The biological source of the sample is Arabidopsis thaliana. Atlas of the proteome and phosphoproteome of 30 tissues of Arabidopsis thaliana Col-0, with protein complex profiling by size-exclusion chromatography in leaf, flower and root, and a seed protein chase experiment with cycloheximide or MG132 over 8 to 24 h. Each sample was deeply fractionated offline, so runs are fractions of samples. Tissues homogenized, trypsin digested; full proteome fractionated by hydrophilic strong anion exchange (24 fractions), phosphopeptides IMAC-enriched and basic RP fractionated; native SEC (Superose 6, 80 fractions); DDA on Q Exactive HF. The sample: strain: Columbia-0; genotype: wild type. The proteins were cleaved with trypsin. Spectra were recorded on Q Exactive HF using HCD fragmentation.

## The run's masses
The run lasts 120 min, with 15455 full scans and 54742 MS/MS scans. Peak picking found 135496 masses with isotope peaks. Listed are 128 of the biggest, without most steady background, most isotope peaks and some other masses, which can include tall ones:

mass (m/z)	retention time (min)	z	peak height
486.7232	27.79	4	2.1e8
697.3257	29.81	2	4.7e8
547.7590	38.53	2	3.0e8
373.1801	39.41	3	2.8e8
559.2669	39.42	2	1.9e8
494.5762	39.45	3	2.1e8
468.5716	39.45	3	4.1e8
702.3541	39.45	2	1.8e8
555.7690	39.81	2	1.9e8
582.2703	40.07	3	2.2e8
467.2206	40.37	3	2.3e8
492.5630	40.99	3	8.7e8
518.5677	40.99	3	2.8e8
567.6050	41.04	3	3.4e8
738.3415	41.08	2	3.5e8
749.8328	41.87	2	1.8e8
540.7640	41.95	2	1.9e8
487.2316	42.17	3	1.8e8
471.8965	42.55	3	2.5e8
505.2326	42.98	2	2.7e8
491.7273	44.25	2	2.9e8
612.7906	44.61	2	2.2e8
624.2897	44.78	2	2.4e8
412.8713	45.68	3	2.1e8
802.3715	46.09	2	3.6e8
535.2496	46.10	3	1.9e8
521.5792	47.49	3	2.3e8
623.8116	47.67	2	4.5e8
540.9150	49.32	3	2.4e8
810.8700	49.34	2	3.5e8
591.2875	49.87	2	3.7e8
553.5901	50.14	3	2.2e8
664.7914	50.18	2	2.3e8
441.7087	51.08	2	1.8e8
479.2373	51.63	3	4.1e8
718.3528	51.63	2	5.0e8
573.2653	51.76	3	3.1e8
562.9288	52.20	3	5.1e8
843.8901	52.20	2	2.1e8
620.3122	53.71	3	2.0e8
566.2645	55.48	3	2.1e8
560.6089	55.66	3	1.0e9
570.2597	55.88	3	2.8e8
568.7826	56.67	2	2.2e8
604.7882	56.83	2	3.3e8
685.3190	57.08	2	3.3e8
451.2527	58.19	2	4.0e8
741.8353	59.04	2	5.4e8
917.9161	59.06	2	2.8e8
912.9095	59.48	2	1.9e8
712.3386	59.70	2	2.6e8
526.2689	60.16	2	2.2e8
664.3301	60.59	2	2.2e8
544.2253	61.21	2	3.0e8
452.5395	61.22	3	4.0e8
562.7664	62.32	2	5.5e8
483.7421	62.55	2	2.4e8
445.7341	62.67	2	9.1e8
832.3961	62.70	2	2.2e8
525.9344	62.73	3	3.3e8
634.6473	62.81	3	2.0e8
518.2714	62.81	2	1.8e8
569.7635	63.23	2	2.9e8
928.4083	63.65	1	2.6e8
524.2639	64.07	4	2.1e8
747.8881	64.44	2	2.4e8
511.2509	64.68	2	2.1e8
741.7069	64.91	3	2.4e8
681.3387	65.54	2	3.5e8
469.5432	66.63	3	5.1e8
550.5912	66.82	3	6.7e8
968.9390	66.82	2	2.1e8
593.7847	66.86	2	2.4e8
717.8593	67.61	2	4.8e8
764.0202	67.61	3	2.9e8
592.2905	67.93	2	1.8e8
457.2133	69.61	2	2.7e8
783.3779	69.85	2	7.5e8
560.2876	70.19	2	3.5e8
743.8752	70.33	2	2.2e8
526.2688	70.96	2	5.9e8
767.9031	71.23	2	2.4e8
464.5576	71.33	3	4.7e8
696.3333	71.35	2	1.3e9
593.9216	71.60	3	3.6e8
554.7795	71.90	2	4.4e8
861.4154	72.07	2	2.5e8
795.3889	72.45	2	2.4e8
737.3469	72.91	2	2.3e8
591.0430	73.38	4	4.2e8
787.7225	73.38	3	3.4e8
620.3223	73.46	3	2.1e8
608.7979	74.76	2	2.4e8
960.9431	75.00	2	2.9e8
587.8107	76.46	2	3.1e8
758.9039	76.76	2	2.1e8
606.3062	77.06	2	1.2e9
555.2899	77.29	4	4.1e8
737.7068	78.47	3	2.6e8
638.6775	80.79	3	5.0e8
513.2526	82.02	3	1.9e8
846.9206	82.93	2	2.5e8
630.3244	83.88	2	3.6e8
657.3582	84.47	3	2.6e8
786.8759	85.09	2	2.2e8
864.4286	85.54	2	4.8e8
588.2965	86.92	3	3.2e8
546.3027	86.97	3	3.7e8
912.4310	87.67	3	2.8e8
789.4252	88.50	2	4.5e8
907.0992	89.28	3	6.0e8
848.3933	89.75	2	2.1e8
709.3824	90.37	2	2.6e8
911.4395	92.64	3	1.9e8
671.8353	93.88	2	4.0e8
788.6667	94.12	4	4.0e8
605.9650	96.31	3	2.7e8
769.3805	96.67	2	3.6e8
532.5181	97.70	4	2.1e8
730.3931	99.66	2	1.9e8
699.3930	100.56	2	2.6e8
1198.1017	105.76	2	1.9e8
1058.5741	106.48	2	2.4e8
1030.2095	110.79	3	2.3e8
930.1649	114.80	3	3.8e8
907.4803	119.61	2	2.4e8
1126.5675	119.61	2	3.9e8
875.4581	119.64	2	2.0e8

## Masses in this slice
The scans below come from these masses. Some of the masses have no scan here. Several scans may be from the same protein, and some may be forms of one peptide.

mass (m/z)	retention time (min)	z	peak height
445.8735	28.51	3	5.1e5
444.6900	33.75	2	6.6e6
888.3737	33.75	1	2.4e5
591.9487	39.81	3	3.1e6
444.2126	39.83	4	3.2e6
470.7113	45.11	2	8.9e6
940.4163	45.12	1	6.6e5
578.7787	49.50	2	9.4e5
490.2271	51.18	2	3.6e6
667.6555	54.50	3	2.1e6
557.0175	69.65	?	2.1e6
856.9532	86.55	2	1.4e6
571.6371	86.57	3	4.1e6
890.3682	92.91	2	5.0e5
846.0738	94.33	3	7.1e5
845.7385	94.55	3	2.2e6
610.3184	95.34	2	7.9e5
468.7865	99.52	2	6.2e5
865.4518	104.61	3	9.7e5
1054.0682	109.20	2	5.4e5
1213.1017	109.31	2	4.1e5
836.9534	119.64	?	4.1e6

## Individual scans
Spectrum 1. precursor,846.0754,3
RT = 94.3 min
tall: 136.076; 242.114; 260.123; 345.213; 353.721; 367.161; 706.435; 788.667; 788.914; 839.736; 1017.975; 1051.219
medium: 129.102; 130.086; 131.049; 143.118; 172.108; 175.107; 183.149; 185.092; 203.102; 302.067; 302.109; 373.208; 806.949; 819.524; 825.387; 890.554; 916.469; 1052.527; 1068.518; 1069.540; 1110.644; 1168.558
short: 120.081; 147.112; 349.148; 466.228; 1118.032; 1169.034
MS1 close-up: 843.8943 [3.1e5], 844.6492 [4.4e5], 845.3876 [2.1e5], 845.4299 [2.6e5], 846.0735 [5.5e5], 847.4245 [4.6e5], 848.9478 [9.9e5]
Peak labels: 120.081 imm F, 129.102 y(1)-H2O+, 130.086 y(1)-NH3+, 147.112 y(1)+, 172.108 a(2)+, 839.736 prec-H2O+++, 1017.975 y(18)++, 1118.032 y(20)++, 1168.558 y(21)++
Ranked matches:
1. QATTVDDLSFEVMQHSLQSAAEK at M+1, 60%
Protein: hypothetical protein (AT9943_LOCUS19843, A0A7G2FGH9), if the peptide is right

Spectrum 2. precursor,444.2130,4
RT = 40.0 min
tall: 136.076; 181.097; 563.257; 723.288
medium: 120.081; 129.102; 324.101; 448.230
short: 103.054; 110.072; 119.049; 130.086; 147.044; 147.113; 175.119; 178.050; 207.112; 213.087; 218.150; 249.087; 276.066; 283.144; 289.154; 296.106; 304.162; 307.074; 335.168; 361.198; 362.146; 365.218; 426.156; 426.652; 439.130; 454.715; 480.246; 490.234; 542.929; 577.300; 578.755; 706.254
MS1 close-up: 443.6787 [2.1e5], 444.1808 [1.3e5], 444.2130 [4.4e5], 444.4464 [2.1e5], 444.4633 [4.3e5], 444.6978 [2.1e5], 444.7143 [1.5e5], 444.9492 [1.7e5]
Peak labels: 120.081 imm F, 129.102 y(1)-H2O+, 130.086 y(1)-NH3+, 136.076 imm Y, 147.113 y(1)+, 218.150 y(2)+, 283.144 a(2)+, 289.154 y(5)++, 365.218 y(3)+, 480.246 y(4)+, 542.929 y(13)+++, 577.300 y(5)+
Ranked matches:
1. FYKEEEKNEPDFAK, 90%
Protein: Phosphoglycerate kinase 2, chloroplastic (At1g56190, P50318)

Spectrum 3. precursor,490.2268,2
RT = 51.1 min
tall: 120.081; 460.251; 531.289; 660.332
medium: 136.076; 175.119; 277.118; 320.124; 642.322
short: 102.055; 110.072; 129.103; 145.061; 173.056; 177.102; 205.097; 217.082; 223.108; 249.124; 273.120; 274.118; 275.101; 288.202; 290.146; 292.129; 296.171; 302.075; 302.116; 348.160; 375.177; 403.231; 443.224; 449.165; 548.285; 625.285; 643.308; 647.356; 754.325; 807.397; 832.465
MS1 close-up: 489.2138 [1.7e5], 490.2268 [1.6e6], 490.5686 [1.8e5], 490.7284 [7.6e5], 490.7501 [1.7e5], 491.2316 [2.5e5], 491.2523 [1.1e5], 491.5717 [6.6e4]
Peak labels: 102.055 imm E, 120.081 imm F, 145.061 a(2)+, 173.056 b(2)+, 175.119 y(1)+, 177.102 internal-GF-CO, 205.097 internal-GF, 249.124 internal-FE-CO, 273.120 y(2)-NH3+, 277.118 internal-FE, 290.146 y(2)+, 292.129 a(3)+, 302.116 b(3)-H2O+, 320.124 b(3)+, 403.231 y(3)+, 443.224 y(4)-NH3+, 449.165 b(4)+, 460.251 y(4)+, 531.289 y(5)+, 642.322 y(6)-H2O+, 643.308 y(6)-NH3+, 660.332 y(6)+, 807.397 y(7)+
Ranked matches:
1. DGFEAGLDR, 99%
Protein: hypothetical protein (AT9943_LOCUS19843, A0A7G2FGH9)

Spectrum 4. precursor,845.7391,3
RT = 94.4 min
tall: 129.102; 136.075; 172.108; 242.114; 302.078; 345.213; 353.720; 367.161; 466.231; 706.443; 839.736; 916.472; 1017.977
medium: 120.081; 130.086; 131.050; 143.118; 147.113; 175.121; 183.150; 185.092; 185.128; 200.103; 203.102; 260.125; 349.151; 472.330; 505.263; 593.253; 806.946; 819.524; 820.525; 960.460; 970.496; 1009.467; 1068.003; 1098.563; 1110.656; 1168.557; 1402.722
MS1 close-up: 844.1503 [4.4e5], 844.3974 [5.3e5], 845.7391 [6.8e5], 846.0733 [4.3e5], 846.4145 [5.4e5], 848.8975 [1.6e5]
Peak labels: 120.081 imm F, 129.102 y(1)-H2O+, 130.086 y(1)-NH3+, 147.113 y(1)+, 172.108 a(2)+, 200.103 b(2)+, 505.263 y(5)+, 839.736 prec-H2O+++, 960.460 y(17)++, 970.496 y(9)+, 1009.467 y(18)-NH3++, 1017.977 y(18)++, 1098.563 y(10)+, 1168.557 y(21)++
Ranked matches:
1. QATTVDDLSFEVMQHSLQSAAEK, 90%
Protein: hypothetical protein (AT9943_LOCUS19843, A0A7G2FGH9)

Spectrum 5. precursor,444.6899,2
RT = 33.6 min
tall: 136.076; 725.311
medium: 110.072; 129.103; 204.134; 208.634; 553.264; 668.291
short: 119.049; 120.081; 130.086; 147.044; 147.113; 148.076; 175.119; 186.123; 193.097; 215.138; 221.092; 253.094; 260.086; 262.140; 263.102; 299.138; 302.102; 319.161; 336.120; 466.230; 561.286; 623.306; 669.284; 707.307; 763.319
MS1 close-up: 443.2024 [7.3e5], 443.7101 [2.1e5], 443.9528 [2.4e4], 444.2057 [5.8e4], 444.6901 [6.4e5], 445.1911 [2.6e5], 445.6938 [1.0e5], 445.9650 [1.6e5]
Peak labels: 120.081 imm F, 129.103 y(1)-H2O+, 130.086 y(1)-NH3+, 136.076 imm Y, 147.113 y(1)+, 186.123 y(2)-H2O+, 193.097 a(2)+, 204.134 y(2)+, 221.092 b(2)+, 260.086 internal-GDS, 263.102 internal-FD, 319.161 y(3)+, 336.120 b(3)+, 466.230 y(4)+, 553.264 y(5)+, 668.291 y(6)+, 725.311 y(7)+
Ranked matches:
1. YGDSFDGK, 99%
Protein: Ferredoxin--NADP reductase, root isozyme 1, chloroplastic (RFNR1, Q9M0V6)

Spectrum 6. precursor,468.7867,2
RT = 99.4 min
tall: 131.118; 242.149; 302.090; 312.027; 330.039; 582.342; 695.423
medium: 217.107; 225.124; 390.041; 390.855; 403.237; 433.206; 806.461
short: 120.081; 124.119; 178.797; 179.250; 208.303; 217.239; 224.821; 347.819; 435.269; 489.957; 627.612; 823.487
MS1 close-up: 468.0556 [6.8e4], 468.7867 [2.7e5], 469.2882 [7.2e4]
Peak labels: 120.081 imm F, 225.124 b(2)-NH3+, 242.149 b(2)+, 435.269 y(3)+, 582.342 y(4)+, 695.423 y(5)+, 806.461 y(6)-NH3+, 823.487 y(6)+
Ranked matches:
1. IQIFLFR, 85%
Protein: F-box/kelch-repeat protein At1g64840 (At1g64840, Q9XIR1)

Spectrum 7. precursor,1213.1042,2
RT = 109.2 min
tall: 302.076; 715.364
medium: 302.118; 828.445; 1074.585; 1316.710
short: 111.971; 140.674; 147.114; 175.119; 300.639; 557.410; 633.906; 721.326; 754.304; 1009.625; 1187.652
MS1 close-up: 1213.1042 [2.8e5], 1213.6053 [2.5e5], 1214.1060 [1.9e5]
Peak labels: 147.114 y(1)+, 715.364 y(7)+, 828.445 y(8)+, 1074.585 y(10)+, 1187.652 y(11)+, 1316.710 y(12)+
Ranked matches:
1. MVNFSSDAGTVEIFVIPEEAAAK, 90%
Protein: hypothetical protein (AXX17_At3g06810, A0A178VMY1)

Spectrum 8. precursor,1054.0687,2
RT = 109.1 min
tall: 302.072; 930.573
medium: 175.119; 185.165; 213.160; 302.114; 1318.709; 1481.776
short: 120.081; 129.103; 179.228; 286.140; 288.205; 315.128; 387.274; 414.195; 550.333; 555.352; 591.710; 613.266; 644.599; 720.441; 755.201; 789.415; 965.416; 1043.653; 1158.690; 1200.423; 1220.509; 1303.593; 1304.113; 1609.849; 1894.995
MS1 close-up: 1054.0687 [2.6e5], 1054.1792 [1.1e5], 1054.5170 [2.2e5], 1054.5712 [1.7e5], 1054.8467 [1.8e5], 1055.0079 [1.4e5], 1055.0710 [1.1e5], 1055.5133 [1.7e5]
Peak labels: 175.119 y(1)+, 185.165 a(2)+, 213.160 b(2)+, 286.140 internal-VGE, 288.205 y(2)+, 315.128 internal-GEQ, 387.274 y(3)+, 550.333 y(4)+, 720.441 y(6)+, 789.415 b(7)+, 930.573 y(8)+, 1043.653 y(9)+, 1158.690 y(10)+, 1318.709 y(11)+, 1481.776 y(12)+, 1609.849 y(13)+, 1894.995 y(16)+
Ranked matches:
1. VIVGEQYC[+57.0215]DIPLGLYVIR, 99%
Protein: Sm-like protein LSM1B (LSM1B, Q8LFL8)

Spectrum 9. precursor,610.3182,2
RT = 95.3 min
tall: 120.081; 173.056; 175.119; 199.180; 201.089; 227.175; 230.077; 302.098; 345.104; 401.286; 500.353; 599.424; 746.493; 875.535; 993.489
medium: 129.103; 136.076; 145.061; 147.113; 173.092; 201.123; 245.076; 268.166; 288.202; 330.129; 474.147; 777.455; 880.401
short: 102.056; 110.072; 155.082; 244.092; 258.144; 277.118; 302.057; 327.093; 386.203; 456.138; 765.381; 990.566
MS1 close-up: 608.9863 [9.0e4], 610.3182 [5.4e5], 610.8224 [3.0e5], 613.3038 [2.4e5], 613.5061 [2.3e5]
Peak labels: 102.056 imm E, 120.081 imm F, 145.061 a(2)+, 173.056 b(2)+, 175.119 y(1)+, 199.180 internal-LL-CO, 227.175 internal-LL, 230.077 b(3)+, 245.076 internal-DE, 277.118 internal-EF, 288.202 y(2)+, 302.098 internal-GDE, 327.093 b(4)-H2O+, 345.104 b(4)+, 401.286 y(3)+, 456.138 b(5)-H2O+, 474.147 b(5)+, 500.353 y(4)+, 599.424 y(5)+, 746.493 y(6)+, 875.535 y(7)+, 990.566 y(8)+
Ranked matches:
1. N[+0.9840]GGDEFVVLLR, 99%
Protein: F-box/kelch-repeat protein At1g64840 (At1g64840, Q9XIR1)

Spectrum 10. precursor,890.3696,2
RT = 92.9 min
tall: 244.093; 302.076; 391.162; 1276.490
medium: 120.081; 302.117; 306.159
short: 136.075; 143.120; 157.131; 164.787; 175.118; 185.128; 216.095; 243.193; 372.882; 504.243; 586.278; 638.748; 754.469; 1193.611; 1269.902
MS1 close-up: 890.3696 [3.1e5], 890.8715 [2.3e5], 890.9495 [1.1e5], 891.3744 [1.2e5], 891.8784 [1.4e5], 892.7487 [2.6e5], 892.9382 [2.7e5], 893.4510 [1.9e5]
Peak labels: 120.081 imm F, 136.075 imm Y, 175.118 y(1)+, 216.095 a(2)+, 244.093 b(2)+, 306.159 y(2)+, 391.162 b(3)+, 504.243 b(4)+, 638.748 y(10)++, 1276.490 y(10)+
Ranked matches:
1. DQFLPYC[+57.0215]AFGC[+57.0215]DMR, 90%
Protein: hypothetical protein (AT9943_LOCUS19843, A0A7G2FGH9)

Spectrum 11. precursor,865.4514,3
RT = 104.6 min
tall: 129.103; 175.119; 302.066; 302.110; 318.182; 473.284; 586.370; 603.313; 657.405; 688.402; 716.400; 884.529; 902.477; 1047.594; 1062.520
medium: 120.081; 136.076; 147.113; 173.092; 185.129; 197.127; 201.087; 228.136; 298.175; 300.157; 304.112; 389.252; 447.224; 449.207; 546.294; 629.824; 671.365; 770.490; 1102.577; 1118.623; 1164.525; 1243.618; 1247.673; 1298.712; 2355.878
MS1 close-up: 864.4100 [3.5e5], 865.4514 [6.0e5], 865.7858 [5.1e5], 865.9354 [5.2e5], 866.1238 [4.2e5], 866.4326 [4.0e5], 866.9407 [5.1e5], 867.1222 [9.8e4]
Peak labels: 136.076 imm Y, 173.092 a(2)+, 175.119 y(1)+, 185.129 internal-AI, 201.087 b(2)+, 228.136 internal-NI, 473.284 y(4)+, 586.370 y(5)+, 629.824 b(12)-H2O++, 657.405 y(6)+, 770.490 y(7)+, 884.529 y(8)+, 1047.594 y(9)+, 1062.520 b(10)+, 1118.623 y(10)+, 1247.673 y(11)+
Ranked matches:
1. EAIKYAEEGAITAEAYNIALGQLR, 90%
Protein: Protein FAR1-RELATED SEQUENCE 3 (FRS3, Q9ZVC9)

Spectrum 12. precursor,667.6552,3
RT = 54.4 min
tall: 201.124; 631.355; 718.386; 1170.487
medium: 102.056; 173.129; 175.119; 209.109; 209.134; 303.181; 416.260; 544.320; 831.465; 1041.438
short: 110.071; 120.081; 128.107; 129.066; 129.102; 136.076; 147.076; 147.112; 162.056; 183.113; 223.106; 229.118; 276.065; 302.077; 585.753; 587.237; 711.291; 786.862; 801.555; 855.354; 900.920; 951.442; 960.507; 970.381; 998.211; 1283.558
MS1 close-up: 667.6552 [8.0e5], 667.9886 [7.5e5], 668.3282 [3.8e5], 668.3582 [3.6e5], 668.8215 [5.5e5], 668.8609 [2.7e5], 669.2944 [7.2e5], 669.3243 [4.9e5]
Peak labels: 102.056 imm E, 110.071 imm H, 173.129 a(2)+, 175.119 y(1)+, 183.113 b(2)-H2O+, 201.124 b(2)+, 229.118 internal-DL, 303.181 y(2)+, 416.260 y(3)+, 544.320 y(4)+, 585.753 b(11)++, 631.355 y(5)+, 718.386 y(6)+, 786.862 y(14)++, 831.465 y(7)+, 900.920 y(16)++, 951.442 y(17)++, 960.507 y(8)+, 1041.438 b(10)+, 1170.487 b(11)+, 1283.558 b(12)+
Ranked matches:
1. VTDLSHDGSEEISSQIQR, 99%
Protein: Serine/threonine-protein kinase ATG1c (ATG1C, F4IRW0)

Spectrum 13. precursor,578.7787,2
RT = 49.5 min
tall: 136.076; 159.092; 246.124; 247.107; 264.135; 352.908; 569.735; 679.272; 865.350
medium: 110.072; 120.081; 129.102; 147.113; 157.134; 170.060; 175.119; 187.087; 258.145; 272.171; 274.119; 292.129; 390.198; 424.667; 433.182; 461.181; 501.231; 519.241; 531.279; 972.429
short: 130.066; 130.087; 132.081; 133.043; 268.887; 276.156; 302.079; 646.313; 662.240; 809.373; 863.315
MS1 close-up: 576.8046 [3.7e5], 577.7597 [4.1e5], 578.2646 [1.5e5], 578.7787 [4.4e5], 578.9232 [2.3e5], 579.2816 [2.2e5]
Peak labels: 129.102 y(1)-H2O+, 130.087 y(1)-NH3+, 136.076 imm Y, 147.113 y(1)+, 157.134 a(2)+, 531.279 y(5)+, 646.313 y(6)+, 809.373 y(7)+, 972.429 y(8)+
Ranked matches:
1. AIYYDPETGK, 99%
Protein: Ferredoxin--NADP reductase, root isozyme 1, chloroplastic (RFNR1, Q9M0V6)

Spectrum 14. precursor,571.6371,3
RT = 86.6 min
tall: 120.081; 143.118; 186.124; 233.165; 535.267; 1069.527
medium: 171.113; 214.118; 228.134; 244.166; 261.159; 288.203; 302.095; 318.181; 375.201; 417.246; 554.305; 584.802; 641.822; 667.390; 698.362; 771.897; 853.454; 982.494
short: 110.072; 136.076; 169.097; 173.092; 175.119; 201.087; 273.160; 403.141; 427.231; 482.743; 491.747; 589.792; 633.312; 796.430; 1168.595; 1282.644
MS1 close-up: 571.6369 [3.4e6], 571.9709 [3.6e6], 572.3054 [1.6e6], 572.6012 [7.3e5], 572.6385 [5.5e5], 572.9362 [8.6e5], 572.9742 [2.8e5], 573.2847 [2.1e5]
Peak labels: 110.072 imm H, 120.081 imm F, 143.118 a(2)+, 171.113 b(2)+, 175.119 y(1)+, 186.124 internal-NV-CO, 214.118 internal-NV, 228.134 internal-LN, 233.165 internal-IF-CO, 261.159 internal-IF, 288.203 y(2)+, 318.181 b(3)+, 375.201 internal-FLN, 417.246 y(3)+, 427.231 y(7)++, 482.743 y(8)-H2O++, 491.747 y(8)++, 535.267 y(9)++, 554.305 y(4)+, 584.802 y(10)++, 633.312 y(11)-NH3++, 641.822 y(11)++, 667.390 y(5)+, 698.362 y(12)++, 771.897 y(13)++, 796.430 y(6)+, 853.454 y(7)+, 982.494 y(8)+, 1069.527 y(9)+, 1168.595 y(10)+, 1282.644 y(11)+
Ranked matches:
1. GIFLNVSEGELHELR, 99%
Protein: hypothetical protein (AT9943_LOCUS19843, A0A7G2FGH9)

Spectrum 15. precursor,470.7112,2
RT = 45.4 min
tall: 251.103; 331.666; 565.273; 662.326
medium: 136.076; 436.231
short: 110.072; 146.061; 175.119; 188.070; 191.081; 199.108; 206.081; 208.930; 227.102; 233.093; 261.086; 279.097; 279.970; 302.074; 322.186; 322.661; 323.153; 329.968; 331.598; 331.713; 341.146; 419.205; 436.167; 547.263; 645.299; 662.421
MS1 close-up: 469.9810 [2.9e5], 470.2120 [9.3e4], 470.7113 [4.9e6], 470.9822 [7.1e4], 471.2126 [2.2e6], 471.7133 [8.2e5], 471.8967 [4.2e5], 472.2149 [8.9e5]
Peak labels: 136.076 imm Y, 175.119 y(1)+, 199.108 internal-PE-CO, 227.102 internal-PE, 251.103 a(2)+, 261.086 b(2)-H2O+, 279.097 b(2)+, 322.186 y(2)+, 322.661 y(5)-H2O++, 323.153 y(5)-NH3++, 331.666 y(5)++, 341.146 internal-PEN, 419.205 y(3)-NH3+, 436.231 y(3)+, 547.263 y(4)-H2O+, 565.273 y(4)+, 645.299 y(5)-NH3+, 662.326 y(5)+
Ranked matches:
1. DYPENFR, 99%
Protein: Ferredoxin--NADP reductase, root isozyme 1, chloroplastic (RFNR1, Q9M0V6)

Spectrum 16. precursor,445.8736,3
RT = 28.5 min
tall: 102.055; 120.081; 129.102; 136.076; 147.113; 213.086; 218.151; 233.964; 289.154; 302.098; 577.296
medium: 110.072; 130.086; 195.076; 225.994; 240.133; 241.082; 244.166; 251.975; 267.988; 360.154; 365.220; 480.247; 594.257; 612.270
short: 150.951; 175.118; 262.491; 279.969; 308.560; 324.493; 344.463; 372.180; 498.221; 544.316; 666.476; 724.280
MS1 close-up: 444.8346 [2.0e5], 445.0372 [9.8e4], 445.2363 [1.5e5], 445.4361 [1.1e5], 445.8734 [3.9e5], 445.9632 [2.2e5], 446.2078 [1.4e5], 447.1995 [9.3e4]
Against scan 2, the neutral mass is about 438.22 Da lighter. Shared peaks include scan 2's y(1)+, y(2)+, y(3)+, y(4)+, y(5)+ and y(5)++.
Peak labels: 102.055 a(1)+, 120.081 imm F, 129.102 y(1)-H2O+, 130.086 y(1)-NH3+, 147.113 y(1)+, 213.086 internal-PD, 218.151 y(2)+, 241.082 b(2)-H2O+, 289.154 y(5)++, 360.154 internal-PDF, 365.220 y(3)+, 480.247 y(4)+, 498.221 b(4)-H2O+, 577.296 y(5)+, 612.270 b(5)-H2O+
Ranked matches:
1. EEEKNEPDFAK, 99%
Protein: Phosphoglycerate kinase 2, chloroplastic (At1g56190, P50318)

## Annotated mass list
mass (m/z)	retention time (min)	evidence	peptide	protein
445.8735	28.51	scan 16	EEEKNEPDFAK	At1g56190
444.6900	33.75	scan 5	YGDSFDGK	RFNR1
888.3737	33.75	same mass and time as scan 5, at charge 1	YGDSFDGK	RFNR1
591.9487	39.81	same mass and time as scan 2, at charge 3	FYKEEEKNEPDFAK	At1g56190
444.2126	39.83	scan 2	FYKEEEKNEPDFAK	At1g56190
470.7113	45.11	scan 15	DYPENFR	RFNR1
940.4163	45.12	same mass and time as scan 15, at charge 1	DYPENFR	RFNR1
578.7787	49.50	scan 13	AIYYDPETGK	RFNR1
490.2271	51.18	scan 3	DGFEAGLDR	hypothetical protein (A0A7G2FGH9)
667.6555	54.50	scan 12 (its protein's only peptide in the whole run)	VTDLSHDGSEEISSQIQR	ATG1C (rests on one peptide)
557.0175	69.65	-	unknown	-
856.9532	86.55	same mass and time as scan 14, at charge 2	GIFLNVSEGELHELR	hypothetical protein (A0A7G2FGH9)
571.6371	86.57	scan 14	GIFLNVSEGELHELR	hypothetical protein (A0A7G2FGH9)
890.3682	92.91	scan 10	DQFLPYC[+57.0215]AFGC[+57.0215]DMR	hypothetical protein (A0A7G2FGH9)
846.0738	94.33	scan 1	QATTVDDLSFEVMQHSLQSAAEK at M+1 (uncertain)	hypothetical protein (A0A7G2FGH9), if the peptide is right
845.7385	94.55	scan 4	QATTVDDLSFEVMQHSLQSAAEK	hypothetical protein (A0A7G2FGH9)
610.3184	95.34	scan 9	N[+0.9840]GGDEFVVLLR	At1g64840
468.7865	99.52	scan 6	IQIFLFR	At1g64840
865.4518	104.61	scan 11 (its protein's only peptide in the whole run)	EAIKYAEEGAITAEAYNIALGQLR	FRS3 (rests on one peptide)
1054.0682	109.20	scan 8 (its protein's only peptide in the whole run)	VIVGEQYC[+57.0215]DIPLGLYVIR	LSM1B (rests on one peptide)
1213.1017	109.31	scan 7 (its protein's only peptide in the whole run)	MVNFSSDAGTVEIFVIPEEAAAK	hypothetical protein (A0A178VMY1) (rests on one peptide)
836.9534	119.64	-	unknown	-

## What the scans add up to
- Scans 2 and 16: 2 peptides of Phosphoglycerate kinase 2, chloroplastic (At1g56190, P50318). These scans cover residues 195-208 of its 478 residues.
- Scans 3, 4, 10 and 14: 4 peptides of hypothetical protein (AT9943_LOCUS19843, A0A7G2FGH9). These scans cover residues 192-205, 2209-2223, 2988-2996 and 4352-4374 of its 4732 residues. Scan 1 may belong here too.
- Scans 5, 13 and 15: 3 peptides of Ferredoxin--NADP reductase, root isozyme 1, chloroplastic (RFNR1, Q9M0V6). These scans cover residues 162-169, 178-187 and 287-293 of its 378 residues.
- Scans 6 and 9: 2 peptides of F-box/kelch-repeat protein At1g64840 (At1g64840, Q9XIR1). These scans cover residues 72-78 and 164-174 of its 384 residues.